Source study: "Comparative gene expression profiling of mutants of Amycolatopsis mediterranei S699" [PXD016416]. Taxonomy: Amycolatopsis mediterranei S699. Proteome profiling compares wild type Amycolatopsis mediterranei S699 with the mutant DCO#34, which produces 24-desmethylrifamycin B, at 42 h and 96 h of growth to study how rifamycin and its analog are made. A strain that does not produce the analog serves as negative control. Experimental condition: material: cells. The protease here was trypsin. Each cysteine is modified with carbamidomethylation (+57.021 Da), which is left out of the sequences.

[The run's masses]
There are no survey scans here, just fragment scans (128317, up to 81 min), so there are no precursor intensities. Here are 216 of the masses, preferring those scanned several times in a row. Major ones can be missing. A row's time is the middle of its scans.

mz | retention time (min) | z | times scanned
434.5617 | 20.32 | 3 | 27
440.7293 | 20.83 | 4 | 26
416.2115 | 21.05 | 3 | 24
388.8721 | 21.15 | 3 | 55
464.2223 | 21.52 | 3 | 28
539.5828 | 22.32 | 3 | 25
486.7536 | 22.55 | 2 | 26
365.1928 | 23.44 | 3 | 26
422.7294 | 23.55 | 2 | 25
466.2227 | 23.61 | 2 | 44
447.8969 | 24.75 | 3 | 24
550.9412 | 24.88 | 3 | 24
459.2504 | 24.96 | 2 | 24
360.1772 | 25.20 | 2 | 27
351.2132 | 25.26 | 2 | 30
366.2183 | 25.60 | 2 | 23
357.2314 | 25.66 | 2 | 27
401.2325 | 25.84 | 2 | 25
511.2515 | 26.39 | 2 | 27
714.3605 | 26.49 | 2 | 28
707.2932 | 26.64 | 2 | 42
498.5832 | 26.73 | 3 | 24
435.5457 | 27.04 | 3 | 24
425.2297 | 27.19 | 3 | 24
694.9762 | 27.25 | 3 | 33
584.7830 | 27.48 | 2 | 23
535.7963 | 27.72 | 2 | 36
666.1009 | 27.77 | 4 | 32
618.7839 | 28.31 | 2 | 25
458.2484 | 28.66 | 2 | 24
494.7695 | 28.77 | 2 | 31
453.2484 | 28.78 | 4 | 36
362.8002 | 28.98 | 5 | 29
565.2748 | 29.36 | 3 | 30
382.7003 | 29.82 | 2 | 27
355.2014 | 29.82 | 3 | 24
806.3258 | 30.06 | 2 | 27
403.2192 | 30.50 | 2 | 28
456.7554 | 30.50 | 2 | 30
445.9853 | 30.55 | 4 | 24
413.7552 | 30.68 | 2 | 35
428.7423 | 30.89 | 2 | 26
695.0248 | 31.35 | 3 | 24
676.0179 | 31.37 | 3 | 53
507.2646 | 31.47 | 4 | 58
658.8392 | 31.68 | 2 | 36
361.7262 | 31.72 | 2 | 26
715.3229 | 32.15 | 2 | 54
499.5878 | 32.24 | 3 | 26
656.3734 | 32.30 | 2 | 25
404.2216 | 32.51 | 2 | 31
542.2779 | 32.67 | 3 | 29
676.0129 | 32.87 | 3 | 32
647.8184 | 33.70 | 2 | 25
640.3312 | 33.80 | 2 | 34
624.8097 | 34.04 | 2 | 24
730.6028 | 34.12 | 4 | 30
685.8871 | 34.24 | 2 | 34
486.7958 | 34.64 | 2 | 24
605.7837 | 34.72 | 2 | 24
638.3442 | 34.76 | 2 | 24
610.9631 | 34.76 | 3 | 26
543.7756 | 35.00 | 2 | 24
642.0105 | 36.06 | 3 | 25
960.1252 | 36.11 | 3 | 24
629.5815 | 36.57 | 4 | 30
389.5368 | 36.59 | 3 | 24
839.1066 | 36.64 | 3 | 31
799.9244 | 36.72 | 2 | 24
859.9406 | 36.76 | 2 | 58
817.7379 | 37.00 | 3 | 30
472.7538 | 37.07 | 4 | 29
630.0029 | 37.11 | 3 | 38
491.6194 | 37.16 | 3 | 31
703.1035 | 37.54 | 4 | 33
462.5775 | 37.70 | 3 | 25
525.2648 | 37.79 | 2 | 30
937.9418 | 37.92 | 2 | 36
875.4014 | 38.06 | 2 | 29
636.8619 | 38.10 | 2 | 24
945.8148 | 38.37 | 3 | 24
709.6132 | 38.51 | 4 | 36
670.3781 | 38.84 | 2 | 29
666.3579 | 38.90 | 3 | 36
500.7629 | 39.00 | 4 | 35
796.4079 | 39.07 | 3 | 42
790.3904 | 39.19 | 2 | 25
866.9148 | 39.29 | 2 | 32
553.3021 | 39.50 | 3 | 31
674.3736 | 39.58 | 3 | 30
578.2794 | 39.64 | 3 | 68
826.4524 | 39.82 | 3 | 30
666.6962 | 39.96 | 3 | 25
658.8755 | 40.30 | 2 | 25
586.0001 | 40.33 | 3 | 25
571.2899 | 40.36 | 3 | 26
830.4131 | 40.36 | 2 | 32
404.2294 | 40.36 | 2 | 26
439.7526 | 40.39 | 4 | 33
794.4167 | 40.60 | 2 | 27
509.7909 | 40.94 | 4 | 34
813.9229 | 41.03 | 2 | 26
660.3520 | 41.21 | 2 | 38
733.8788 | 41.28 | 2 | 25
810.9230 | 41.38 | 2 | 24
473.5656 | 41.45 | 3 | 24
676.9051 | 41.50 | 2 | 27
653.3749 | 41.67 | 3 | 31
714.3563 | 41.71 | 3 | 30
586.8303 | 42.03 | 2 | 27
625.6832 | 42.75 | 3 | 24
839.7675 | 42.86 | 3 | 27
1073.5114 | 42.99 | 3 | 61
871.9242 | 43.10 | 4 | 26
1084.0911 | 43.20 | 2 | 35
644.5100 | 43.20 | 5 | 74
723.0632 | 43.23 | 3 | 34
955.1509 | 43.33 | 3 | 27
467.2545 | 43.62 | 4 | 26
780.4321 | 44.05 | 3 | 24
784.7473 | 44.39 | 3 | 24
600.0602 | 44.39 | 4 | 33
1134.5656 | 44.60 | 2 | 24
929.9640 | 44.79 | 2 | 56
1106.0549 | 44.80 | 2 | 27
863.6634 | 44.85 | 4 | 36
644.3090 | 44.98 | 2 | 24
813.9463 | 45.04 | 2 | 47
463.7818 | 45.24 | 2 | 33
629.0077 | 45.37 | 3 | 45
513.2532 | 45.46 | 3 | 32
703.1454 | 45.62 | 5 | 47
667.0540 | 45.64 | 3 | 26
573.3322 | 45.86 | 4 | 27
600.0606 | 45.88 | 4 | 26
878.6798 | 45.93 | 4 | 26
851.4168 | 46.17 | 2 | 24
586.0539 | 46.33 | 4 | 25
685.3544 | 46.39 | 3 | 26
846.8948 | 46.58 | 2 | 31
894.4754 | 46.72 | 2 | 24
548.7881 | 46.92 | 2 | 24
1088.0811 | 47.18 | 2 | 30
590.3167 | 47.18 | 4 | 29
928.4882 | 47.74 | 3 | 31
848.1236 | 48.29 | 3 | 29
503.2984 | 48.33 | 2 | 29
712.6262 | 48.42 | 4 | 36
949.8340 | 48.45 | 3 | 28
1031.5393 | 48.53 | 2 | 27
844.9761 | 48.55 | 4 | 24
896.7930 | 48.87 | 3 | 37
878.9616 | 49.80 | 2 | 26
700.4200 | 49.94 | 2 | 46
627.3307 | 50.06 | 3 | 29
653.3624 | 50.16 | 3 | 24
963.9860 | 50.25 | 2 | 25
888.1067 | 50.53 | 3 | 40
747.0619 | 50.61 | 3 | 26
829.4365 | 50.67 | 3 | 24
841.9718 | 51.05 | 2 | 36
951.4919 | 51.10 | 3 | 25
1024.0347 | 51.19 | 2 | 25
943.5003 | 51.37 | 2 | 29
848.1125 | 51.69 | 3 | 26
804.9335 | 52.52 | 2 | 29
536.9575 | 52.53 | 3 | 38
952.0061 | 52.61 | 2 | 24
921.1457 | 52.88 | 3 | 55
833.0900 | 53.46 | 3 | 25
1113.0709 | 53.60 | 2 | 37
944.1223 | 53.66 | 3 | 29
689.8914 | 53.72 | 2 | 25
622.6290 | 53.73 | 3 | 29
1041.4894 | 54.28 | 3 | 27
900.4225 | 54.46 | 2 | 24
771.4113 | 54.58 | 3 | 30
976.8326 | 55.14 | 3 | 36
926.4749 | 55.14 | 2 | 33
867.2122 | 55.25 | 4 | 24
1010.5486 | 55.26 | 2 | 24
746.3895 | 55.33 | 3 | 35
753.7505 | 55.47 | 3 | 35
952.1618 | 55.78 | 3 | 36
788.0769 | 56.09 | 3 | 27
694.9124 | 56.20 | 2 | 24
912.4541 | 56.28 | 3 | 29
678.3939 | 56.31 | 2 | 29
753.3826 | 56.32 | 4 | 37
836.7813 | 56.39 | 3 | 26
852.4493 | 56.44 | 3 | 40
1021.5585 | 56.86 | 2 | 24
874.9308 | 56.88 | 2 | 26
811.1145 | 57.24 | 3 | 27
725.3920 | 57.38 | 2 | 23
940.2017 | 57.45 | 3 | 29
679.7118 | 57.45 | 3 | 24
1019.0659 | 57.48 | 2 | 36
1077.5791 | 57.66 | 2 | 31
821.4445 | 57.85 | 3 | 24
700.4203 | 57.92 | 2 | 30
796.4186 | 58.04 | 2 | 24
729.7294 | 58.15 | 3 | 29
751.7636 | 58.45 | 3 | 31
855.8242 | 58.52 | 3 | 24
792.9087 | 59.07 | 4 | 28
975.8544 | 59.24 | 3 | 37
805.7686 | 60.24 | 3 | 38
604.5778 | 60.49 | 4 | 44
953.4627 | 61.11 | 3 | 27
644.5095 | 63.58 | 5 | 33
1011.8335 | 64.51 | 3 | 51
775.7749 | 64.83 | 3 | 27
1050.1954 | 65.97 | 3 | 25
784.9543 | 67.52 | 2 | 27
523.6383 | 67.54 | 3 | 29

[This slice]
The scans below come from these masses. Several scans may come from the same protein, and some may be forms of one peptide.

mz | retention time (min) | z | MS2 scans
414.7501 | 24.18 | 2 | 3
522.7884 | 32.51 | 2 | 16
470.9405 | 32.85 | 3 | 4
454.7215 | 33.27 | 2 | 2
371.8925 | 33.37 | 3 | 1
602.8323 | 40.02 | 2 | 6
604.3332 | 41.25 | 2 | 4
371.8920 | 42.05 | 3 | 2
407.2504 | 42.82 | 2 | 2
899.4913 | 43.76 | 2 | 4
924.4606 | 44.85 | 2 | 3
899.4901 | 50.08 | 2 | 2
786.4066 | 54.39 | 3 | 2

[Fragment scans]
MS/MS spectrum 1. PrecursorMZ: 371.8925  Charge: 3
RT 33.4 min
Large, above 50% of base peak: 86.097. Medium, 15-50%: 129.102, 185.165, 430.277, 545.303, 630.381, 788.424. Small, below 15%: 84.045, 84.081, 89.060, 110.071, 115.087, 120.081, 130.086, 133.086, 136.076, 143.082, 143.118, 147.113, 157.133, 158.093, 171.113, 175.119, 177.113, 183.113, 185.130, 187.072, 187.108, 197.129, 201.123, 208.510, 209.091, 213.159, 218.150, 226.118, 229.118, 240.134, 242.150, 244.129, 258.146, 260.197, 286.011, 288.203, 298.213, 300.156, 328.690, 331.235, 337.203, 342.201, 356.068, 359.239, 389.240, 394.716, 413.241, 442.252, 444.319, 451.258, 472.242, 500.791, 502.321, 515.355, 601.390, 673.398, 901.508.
Explained peaks:
- immonium K-NH3, 84.081
- immonium L/I, 86.097
- int(AA-CO), 115.087
- int(AA), 143.082
- int(AL-CO), 157.133
- y1-NH3, 158.093
- y1, 175.119
- int(AL), 185.130
- a2, 185.165
- int(DA), 187.072
- b2, 213.159
- int(DK), 244.129
- y2, 288.203
- y6-NH3(2+), 328.690
- y6(2+), 337.203
- y3, 359.239
- y7(2+), 394.716
- y4, 430.277
- y8-H2O(2+), 442.252
- y8(2+), 451.258
- int(LDKD), 472.242
- y9(2+), 500.791
- y5, 545.303
- y6, 673.398
- y7, 788.424
- y8, 901.508
Likeliest peptide: LVLDKDAALR
Assignment confidence: high
Probable co-eluting peptide: LDALLAK, 2+, precursor 372.24. Ions: y1 147.113, y2 218.150, b2 229.118, b3 300.156, y3 331.235, b4 413.241, y4 444.319, y5 515.355, y6 630.381

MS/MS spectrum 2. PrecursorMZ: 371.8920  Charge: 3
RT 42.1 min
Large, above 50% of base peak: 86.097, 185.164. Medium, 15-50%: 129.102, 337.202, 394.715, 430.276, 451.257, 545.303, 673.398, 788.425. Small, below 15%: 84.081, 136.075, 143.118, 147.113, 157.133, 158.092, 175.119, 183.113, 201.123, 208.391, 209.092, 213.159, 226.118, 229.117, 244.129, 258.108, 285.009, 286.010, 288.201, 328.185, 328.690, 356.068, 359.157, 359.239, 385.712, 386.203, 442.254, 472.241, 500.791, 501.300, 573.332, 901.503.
The same precursor as scan 1, but 9 min later. Shared peaks include that scan's y5, y6, y6(2+), y7, y7(2+), y8, y8(2+) and y9(2+).
Explained peaks:
- immonium K-NH3, 84.081
- immonium L/I, 86.097
- y1-NH3, 158.092
- y1, 175.119
- a2, 185.164
- int(LD-CO), 201.123
- b2, 213.159
- int(LD), 229.117
- int(DK), 244.129
- int(DAA), 258.108
- y2, 288.201
- int(VLD), 328.185
- y6-NH3(2+), 328.690
- y6(2+), 337.202
- int(DKD), 359.157
- y3, 359.239
- y7-H2O(2+), 385.712
- y7-NH3(2+), 386.203
- y7(2+), 394.715
- y4, 430.276
- y8-H2O(2+), 442.254
- y8(2+), 451.257
- int(LDKD), 472.241
- y9(2+), 500.791
- y5, 545.303
- y6, 673.398
- y7, 788.425
- y8, 901.503
Likeliest peptide: LVLDKDAALR
Assignment confidence: high

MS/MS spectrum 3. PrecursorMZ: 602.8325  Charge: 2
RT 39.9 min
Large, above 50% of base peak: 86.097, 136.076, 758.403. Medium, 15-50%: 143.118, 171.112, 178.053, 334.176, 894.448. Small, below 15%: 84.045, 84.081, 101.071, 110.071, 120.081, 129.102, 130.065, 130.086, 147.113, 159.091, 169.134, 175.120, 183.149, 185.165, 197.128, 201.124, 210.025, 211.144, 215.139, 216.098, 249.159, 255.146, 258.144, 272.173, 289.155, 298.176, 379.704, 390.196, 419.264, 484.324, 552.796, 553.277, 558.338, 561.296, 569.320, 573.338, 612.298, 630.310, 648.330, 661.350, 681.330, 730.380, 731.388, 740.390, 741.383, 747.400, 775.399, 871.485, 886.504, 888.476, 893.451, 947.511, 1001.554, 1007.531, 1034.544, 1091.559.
Explained peaks:
- immonium E-H2O, 84.045
- immonium K-NH3, 84.081
- immonium L/I, 86.097
- y1-H2O, 129.102
- y1-NH3, 130.086
- immonium Y, 136.076
- a2, 143.118
- y1, 147.113
- b2, 171.112
- int(LP-CO), 183.149
- int(TL-H2O), 197.128
- int(LP), 211.144
- int(TL), 215.139
- y2-H2O, 258.144
- b3, 334.176
- y7(2+), 379.704
- y3, 390.196
- int(PGTLNE), 612.298
- y6, 661.350
- y7-H2O, 740.390
- y7-NH3, 741.383
- y7, 758.403
- y8, 871.485
- y9, 1034.544
- y10, 1091.559
Likeliest peptide: LGYLPGTLNEK
Assignment confidence: high
Probable co-eluting peptide: AVSSLVSAVESR, 2+, precursor 602.83. Ions: y1 175.120, y5 561.296, y6 648.330, y7 747.400, y9 947.511

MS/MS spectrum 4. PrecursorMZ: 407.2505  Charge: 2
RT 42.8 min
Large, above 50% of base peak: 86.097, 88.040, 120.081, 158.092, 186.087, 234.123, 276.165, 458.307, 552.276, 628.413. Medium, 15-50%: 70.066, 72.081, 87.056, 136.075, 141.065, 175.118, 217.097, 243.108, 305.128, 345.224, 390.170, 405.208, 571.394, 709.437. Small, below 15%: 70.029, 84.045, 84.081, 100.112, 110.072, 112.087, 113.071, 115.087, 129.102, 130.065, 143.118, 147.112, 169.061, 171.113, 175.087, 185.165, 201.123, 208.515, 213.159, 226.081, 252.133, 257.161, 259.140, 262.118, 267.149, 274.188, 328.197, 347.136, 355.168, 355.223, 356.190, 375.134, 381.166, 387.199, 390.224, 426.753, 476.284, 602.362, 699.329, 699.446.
Explained peaks:
- immonium V, 72.081
- immonium L/I, 86.097
- a1, 87.056
- immonium R-NH3, 112.087
- int(GL-CO), 143.118
- a2, 158.092
- b2-NH3, 169.061
- int(GL), 171.113
- y1, 175.118
- b2, 186.087
- b3-NH3, 226.081
- b3, 243.108
- y2-NH3, 257.161
- y2, 274.188
- y3-NH3, 328.197
- y3, 345.224
- b4, 356.190
- y4, 458.307
- y5, 571.394
- y6, 628.413
- y7, 699.446
Likeliest peptide: NAGLLAVR
Assignment confidence: high

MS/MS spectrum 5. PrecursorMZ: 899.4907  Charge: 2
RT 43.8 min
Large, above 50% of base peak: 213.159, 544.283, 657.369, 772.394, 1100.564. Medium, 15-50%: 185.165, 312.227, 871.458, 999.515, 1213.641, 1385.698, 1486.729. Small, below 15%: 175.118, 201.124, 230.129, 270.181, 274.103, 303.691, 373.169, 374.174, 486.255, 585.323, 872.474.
Explained peaks:
- y1, 175.118
- a2, 185.165
- int(VT), 201.124
- b2, 213.159
- int(TGD), 274.103
- b3, 312.227
- int(VTGD), 373.169
- y5, 544.283
- b6, 585.323
- y6, 657.369
- y7, 772.394
- y8, 871.458
- y9, 999.515
- y10, 1100.564
- y11, 1213.641
- y13, 1385.698
- y14, 1486.729
Likeliest peptide: IVVTGDITQVDLPSGQR
Assignment confidence: high

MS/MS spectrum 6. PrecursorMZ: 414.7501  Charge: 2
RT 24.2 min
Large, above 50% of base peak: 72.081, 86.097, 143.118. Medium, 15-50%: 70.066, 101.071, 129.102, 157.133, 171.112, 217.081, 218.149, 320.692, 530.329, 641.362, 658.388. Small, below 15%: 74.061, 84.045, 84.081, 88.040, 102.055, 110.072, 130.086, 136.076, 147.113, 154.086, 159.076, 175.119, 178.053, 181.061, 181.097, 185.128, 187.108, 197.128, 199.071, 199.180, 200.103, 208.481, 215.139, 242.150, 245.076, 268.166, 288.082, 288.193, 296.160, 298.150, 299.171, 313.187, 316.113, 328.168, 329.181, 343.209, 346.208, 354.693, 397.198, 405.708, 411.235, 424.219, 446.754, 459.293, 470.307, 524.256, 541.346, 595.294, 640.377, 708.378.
Explained peaks:
- immonium V, 72.081
- immonium Q-NH3, 84.045
- immonium K-NH3, 84.081
- immonium L/I, 86.097
- immonium Q, 101.071
- y1-H2O, 129.102
- y1-NH3, 130.086
- a2, 143.118
- y1, 147.113
- int(AL-CO), 157.133
- b2, 171.112
- int(AL), 185.128
- int(QA), 200.103
- y2, 218.149
- int(LQ), 242.150
- b3, 299.171
- int(QAL), 313.187
- y3-NH3, 329.181
- y3, 346.208
- y4, 459.293
- y5, 530.329
- y6-NH3, 641.362
- y6, 658.388
Likeliest peptide: AVQALQAK
Assignment confidence: high

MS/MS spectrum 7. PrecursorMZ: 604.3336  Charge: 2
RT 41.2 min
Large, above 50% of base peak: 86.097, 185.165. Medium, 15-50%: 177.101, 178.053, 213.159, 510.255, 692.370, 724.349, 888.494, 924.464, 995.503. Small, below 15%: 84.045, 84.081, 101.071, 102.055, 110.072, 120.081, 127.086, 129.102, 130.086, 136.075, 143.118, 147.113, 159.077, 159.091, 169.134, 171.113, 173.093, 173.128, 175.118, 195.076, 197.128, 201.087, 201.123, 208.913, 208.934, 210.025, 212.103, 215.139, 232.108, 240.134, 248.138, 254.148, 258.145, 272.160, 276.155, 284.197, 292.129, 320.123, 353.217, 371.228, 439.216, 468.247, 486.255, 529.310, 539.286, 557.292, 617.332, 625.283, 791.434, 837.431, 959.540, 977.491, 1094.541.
Explained peaks:
- immonium E-H2O, 84.045
- immonium K-NH3, 84.081
- immonium L/I, 86.097
- immonium E, 102.055
- y1-H2O, 129.102
- y1-NH3, 130.086
- immonium Y, 136.075
- int(VA-CO), 143.118
- y1, 147.113
- int(AS), 159.077
- int(VA), 171.113
- int(SI-CO), 173.128
- a2, 185.165
- int(SI), 201.123
- b2, 213.159
- int(ASI-H2O), 254.148
- y2-H2O, 258.145
- int(ASI), 272.160
- y2, 276.155
- b3, 284.197
- b4-H2O, 353.217
- b4, 371.228
- y3, 439.216
- y4, 510.255
- y5, 625.283
- y6, 724.349
- y7, 837.431
- y8, 924.464
- y9-H2O, 977.491
- y9, 995.503
Likeliest peptide: LVASIVDAYEK
Assignment confidence: high

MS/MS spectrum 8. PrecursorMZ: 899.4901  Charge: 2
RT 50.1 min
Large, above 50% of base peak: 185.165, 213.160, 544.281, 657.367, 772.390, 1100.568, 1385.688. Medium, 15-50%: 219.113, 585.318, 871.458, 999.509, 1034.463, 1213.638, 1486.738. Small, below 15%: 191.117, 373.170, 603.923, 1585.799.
The same precursor as scan 5, but 6 min later. Recurring here: scan 5's y6, y7, y8, y9, y10, y11, y13 and y14.
Explained peaks:
- a2, 185.165
- b2, 213.160
- int(VTGD), 373.170
- y5, 544.281
- b6, 585.318
- y6, 657.367
- y7, 772.390
- y8, 871.458
- y9, 999.509
- y10, 1100.568
- y11, 1213.638
- y13, 1385.688
- y14, 1486.738
- y15, 1585.799
Likeliest peptide: IVVTGDITQVDLPSGQR
Assignment confidence: high

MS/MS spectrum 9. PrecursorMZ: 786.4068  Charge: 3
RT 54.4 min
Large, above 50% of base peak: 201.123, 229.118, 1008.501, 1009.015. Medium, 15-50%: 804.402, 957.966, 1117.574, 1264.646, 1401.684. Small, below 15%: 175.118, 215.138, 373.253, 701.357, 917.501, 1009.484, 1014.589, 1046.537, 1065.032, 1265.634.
Explained peaks:
- y1, 175.118
- a2, 201.123
- int(LT), 215.138
- b2, 229.118
- y3, 373.253
- y12(2+), 701.357
- y7, 804.402
- y8, 917.501
- y17(2+), 957.966
- y18(2+), 1008.501
- y9, 1046.537
- y19(2+), 1065.032
- y10, 1117.574
- y11, 1264.646
- y12, 1401.684
Likeliest peptide: DILTGVEDLHFAELTSQDVVR
Assignment confidence: high

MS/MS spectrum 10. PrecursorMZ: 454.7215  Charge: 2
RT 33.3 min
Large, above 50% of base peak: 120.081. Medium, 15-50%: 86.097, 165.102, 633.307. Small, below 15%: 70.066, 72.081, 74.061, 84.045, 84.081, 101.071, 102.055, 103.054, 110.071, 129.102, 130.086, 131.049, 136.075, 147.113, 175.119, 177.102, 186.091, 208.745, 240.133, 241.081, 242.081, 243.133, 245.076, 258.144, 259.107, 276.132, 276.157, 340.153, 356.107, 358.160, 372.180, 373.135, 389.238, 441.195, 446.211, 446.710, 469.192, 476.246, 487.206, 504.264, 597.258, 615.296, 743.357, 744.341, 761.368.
Explained peaks:
- immonium E-H2O, 84.045
- immonium K-NH3, 84.081
- immonium L/I, 86.097
- immonium Q, 101.071
- immonium E, 102.055
- immonium F, 120.081
- y1-H2O, 129.102
- y1-NH3, 130.086
- y1, 147.113
- int(LE), 243.133
- int(ED), 245.076
- y2-H2O, 258.144
- b2-NH3, 259.107
- b2, 276.132
- y2, 276.157
- int(EDL), 358.160
- y6-H2O(2+), 372.180
- int(QED), 373.135
- y3, 389.238
- prec-NH3(2+), 446.211
- prec-NH3(2+) isotope, 446.710
- int(EDLE), 487.206
- y4, 504.264
- y5-H2O, 615.296
- y5, 633.307
- y6-H2O, 743.357
- y6-NH3, 744.341
- y6, 761.368
Likeliest peptide: FQEDLEK
Assignment confidence: high

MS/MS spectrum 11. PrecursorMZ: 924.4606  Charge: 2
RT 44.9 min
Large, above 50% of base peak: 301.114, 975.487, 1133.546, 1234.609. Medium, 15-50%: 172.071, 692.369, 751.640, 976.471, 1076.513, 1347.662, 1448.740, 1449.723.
Explained peaks:
- b2, 172.071
- b3, 301.114
- y6, 692.369
- y9, 975.487
- y11, 1133.546
- y12, 1234.609
- y14, 1448.740
Likeliest peptide: GNEVTLTGTPADVAFAER
Assignment confidence: fairly high

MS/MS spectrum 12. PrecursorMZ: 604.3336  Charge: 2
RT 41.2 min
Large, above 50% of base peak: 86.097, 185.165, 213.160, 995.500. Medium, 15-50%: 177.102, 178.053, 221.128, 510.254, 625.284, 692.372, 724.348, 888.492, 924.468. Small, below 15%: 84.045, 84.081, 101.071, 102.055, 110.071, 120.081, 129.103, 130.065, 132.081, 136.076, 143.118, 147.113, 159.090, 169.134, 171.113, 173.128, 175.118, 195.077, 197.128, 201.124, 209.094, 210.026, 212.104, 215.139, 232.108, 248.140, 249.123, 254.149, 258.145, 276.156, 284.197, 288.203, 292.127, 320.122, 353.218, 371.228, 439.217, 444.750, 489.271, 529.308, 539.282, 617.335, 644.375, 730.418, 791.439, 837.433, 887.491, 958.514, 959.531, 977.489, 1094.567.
The same precursor as scan 7 and at about the same time. Recurring here: scan 7's y2, y3, y4, y5, y6, y7, y8 and y9.
Explained peaks:
- immonium E-H2O, 84.045
- immonium K-NH3, 84.081
- immonium L/I, 86.097
- immonium E, 102.055
- y1-H2O, 129.103
- immonium Y, 136.076
- int(VA-CO), 143.118
- y1, 147.113
- int(VA), 171.113
- int(SI-CO), 173.128
- a2, 185.165
- int(SI), 201.124
- b2, 213.160
- y2-H2O, 258.145
- y2, 276.156
- b3, 284.197
- b4-H2O, 353.218
- b4, 371.228
- y3, 439.217
- y4, 510.254
- y10-NH3(2+), 539.282
- y5, 625.284
- y6, 724.348
- y7, 837.433
- y8, 924.468
- y9-H2O, 977.489
- y9, 995.500
- y10, 1094.567
Likeliest peptide: LVASIVDAYEK
Assignment confidence: high

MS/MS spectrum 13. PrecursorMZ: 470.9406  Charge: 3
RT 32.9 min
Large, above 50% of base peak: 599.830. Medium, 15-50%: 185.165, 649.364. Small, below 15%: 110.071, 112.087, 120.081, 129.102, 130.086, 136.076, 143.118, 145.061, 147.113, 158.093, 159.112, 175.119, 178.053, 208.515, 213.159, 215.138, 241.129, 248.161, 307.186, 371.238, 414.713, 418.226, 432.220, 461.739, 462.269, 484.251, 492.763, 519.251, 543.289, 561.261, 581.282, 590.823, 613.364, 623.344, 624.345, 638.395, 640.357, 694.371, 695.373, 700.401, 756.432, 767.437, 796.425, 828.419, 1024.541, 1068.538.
Explained peaks:
- immonium R-NH3, 112.087
- y1-NH3, 158.093
- y1, 175.119
- a2, 185.165
- b2, 213.159
- int(LT), 215.138
- int(LTR), 371.238
- y8(2+), 414.713
- y4, 432.220
- y9-NH3(2+), 484.251
- y9(2+), 492.763
- y10(2+), 543.289
- y5, 561.261
- y11-H2O(2+), 590.823
- y11(2+), 599.830
- y12-H2O(2+), 640.357
- y12(2+), 649.364
- y8, 828.419
- y10-NH3, 1068.538
Likeliest peptide: IVLTRPAVEAGER
Assignment confidence: high

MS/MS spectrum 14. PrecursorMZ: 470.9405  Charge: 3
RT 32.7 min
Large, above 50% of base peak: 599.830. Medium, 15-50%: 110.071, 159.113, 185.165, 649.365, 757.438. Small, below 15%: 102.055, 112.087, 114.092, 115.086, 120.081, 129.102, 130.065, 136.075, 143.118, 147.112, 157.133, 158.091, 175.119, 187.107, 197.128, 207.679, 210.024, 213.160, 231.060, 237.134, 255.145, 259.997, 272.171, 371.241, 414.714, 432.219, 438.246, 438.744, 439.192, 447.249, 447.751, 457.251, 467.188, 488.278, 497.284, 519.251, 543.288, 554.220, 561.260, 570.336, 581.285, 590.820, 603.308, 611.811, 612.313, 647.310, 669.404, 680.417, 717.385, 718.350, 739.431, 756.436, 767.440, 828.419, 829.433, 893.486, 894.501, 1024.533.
The same precursor as scan 13 and at about the same time. The peaks in common include scan 13's y1, y4, y5, y8, y8(2+), y10(2+), y11(2+) and y12(2+).
Explained peaks:
- immonium E, 102.055
- immonium R-NH3, 112.087
- y1-NH3, 158.091
- y1, 175.119
- a2, 185.165
- b2, 213.160
- int(LTR), 371.241
- y8(2+), 414.714
- y4, 432.219
- y10(2+), 543.288
- y5, 561.260
- y11-H2O(2+), 590.820
- y11(2+), 599.830
- y12(2+), 649.365
- y8, 828.419
Likeliest peptide: IVLTRPAVEAGER
Assignment confidence: high

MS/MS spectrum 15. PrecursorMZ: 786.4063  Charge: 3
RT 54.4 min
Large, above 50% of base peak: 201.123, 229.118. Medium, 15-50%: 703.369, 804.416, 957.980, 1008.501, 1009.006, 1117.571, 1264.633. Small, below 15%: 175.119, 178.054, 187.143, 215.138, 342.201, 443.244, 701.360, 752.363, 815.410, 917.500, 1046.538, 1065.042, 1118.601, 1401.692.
The same precursor as scan 9 and at about the same time. Shared peaks include scan 9's y9, y10, y11, y12, y12(2+), y17(2+), y18(2+) and y19(2+).
Explained peaks:
- y1, 175.119
- int(LT-CO), 187.143
- a2, 201.123
- int(LT), 215.138
- b2, 229.118
- b3, 342.201
- b4, 443.244
- y12(2+), 701.360
- y6, 703.369
- y7, 804.416
- y14(2+), 815.410
- y8, 917.500
- y17(2+), 957.980
- y18(2+), 1008.501
- y18(2+) isotope, 1009.006
- y9, 1046.538
- y19(2+), 1065.042
- y10, 1117.571
- y11, 1264.633
- y12, 1401.692
Likeliest peptide: DILTGVEDLHFAELTSQDVVR
Assignment confidence: high

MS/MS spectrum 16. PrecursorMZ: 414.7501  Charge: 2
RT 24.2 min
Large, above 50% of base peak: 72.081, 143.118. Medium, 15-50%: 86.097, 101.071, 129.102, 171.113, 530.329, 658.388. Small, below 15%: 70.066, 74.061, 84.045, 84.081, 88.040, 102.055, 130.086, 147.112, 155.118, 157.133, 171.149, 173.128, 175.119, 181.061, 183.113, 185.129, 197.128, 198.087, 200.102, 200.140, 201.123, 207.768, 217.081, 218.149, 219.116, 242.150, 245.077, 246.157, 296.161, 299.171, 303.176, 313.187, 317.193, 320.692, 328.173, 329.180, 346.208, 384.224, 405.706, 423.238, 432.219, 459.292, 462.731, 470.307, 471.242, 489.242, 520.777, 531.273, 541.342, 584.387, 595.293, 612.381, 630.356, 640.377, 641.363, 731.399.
The same precursor as scan 6 and at about the same time. Shared peaks include that scan's b2, b3, y1, y2, y3, y4, y5 and y6.
Explained peaks:
- immonium V, 72.081
- immonium Q-NH3, 84.045
- immonium K-NH3, 84.081
- immonium L/I, 86.097
- immonium Q, 101.071
- y1-H2O, 129.102
- y1-NH3, 130.086
- a2, 143.118
- y1, 147.112
- int(AL-CO), 157.133
- b2, 171.113
- int(AL), 185.129
- int(QA), 200.102
- y2-H2O, 200.140
- y2-NH3, 201.123
- y2, 218.149
- int(LQ), 242.150
- b3, 299.171
- int(QAL), 313.187
- y3-NH3, 329.180
- y3, 346.208
- int(ALQA), 384.224
- y4, 459.292
- y5, 530.329
- y6-NH3, 641.363
- y6, 658.388
Likeliest peptide: AVQALQAK
Assignment confidence: high

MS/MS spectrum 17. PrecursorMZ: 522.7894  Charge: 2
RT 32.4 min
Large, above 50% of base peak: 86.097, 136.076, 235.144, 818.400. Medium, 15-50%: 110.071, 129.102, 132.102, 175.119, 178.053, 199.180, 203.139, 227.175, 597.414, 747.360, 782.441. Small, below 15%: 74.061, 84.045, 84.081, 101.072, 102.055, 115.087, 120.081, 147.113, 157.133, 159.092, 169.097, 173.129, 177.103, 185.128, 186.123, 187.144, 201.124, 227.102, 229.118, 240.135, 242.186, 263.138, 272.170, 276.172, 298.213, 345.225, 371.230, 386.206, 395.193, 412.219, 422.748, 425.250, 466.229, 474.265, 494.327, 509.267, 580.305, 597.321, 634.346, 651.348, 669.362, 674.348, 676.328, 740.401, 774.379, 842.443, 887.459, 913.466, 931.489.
Explained peaks:
- immonium E-H2O, 84.045
- immonium L/I, 86.097
- immonium E, 102.055
- y1, 175.119
- a2, 199.180
- b2, 227.175
- b3, 298.213
- y3, 345.225
- y4, 474.265
- y6, 676.328
- y7, 747.360
- y8, 818.400
- y9-H2O, 913.466
- y9, 931.489
Likeliest peptide: ILAASDEGLR
Assignment confidence: fairly high
Probable co-eluting peptide: YVGKPEPAAL, 2+, precursor 522.79. Ions: y1 132.102, y2 203.139, b2 263.138, y4 371.230, y6 597.321, b6 674.348, y8 782.441, b8 842.443

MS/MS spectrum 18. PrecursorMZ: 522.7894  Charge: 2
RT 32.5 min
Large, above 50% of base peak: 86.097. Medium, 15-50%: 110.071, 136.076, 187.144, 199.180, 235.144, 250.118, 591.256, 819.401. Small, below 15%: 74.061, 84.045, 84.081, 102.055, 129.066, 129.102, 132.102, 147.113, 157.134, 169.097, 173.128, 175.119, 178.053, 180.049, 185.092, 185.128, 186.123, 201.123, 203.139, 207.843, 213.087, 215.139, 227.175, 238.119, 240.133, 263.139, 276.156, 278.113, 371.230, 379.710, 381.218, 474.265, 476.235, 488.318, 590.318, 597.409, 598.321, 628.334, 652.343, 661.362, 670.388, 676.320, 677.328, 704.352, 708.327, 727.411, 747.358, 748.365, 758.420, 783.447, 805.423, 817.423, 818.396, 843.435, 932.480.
The same precursor as scan 17 and at about the same time. Shared peaks include scan 17's b2, y1, y4, y6, y7 and y8.
Explained peaks:
- immonium E-H2O, 84.045
- immonium L/I, 86.097
- immonium E, 102.055
- y1, 175.119
- a2, 199.180
- b2, 227.175
- y4, 474.265
- y6, 676.320
- y7, 747.358
- y8, 818.396
Likeliest peptide: ILAASDEGLR
Assignment confidence: high

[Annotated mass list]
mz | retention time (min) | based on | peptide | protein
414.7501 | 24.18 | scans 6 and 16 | AVQALQAK | PhoH-like protein (A0A9R0P2R5)
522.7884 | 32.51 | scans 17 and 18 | ILAASDEGLR | purE
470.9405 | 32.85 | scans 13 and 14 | IVLTRPAVEAGER | PhoH-like protein (A0A9R0P2R5)
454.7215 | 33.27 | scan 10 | FQEDLEK | purE
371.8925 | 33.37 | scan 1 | LVLDKDAALR | purE
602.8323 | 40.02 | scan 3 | LGYLPGTLNEK | PhoH-like protein (A0A9R0P2R5)
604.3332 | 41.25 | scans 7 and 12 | LVASIVDAYEK | PhoH-like protein (A0A9R0P2R5)
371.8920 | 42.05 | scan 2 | LVLDKDAALR | purE
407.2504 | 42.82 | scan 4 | NAGLLAVR | purE
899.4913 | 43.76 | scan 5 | IVVTGDITQVDLPSGQR | PhoH-like protein (A0A9R0P2R5)
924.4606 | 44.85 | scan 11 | GNEVTLTGTPADVAFAER | PhoH-like protein (A0A9R0P2R5)
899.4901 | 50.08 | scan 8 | IVVTGDITQVDLPSGQR | PhoH-like protein (A0A9R0P2R5)
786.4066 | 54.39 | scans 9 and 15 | DILTGVEDLHFAELTSQDVVR | PhoH-like protein (A0A9R0P2R5)

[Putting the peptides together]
- Scans 1, 2, 4, 10, 17 and 18: 4 peptides of N5-carboxyaminoimidazole ribonucleotide mutase (purE, A0A9R0NRW8). These scans cover residues 121-138 and 144-160 of its 165 residues.
- Scans 3, 5, 6, 7, 8, 9, 11, 12, 13, 14, 15 and 16: 7 peptides of PhoH-like protein (RAM_33990, A0A9R0P2R5). These scans cover residues 5-22, 110-117, 122-145, 219-235, 243-263 and 266-276 of its 294 residues.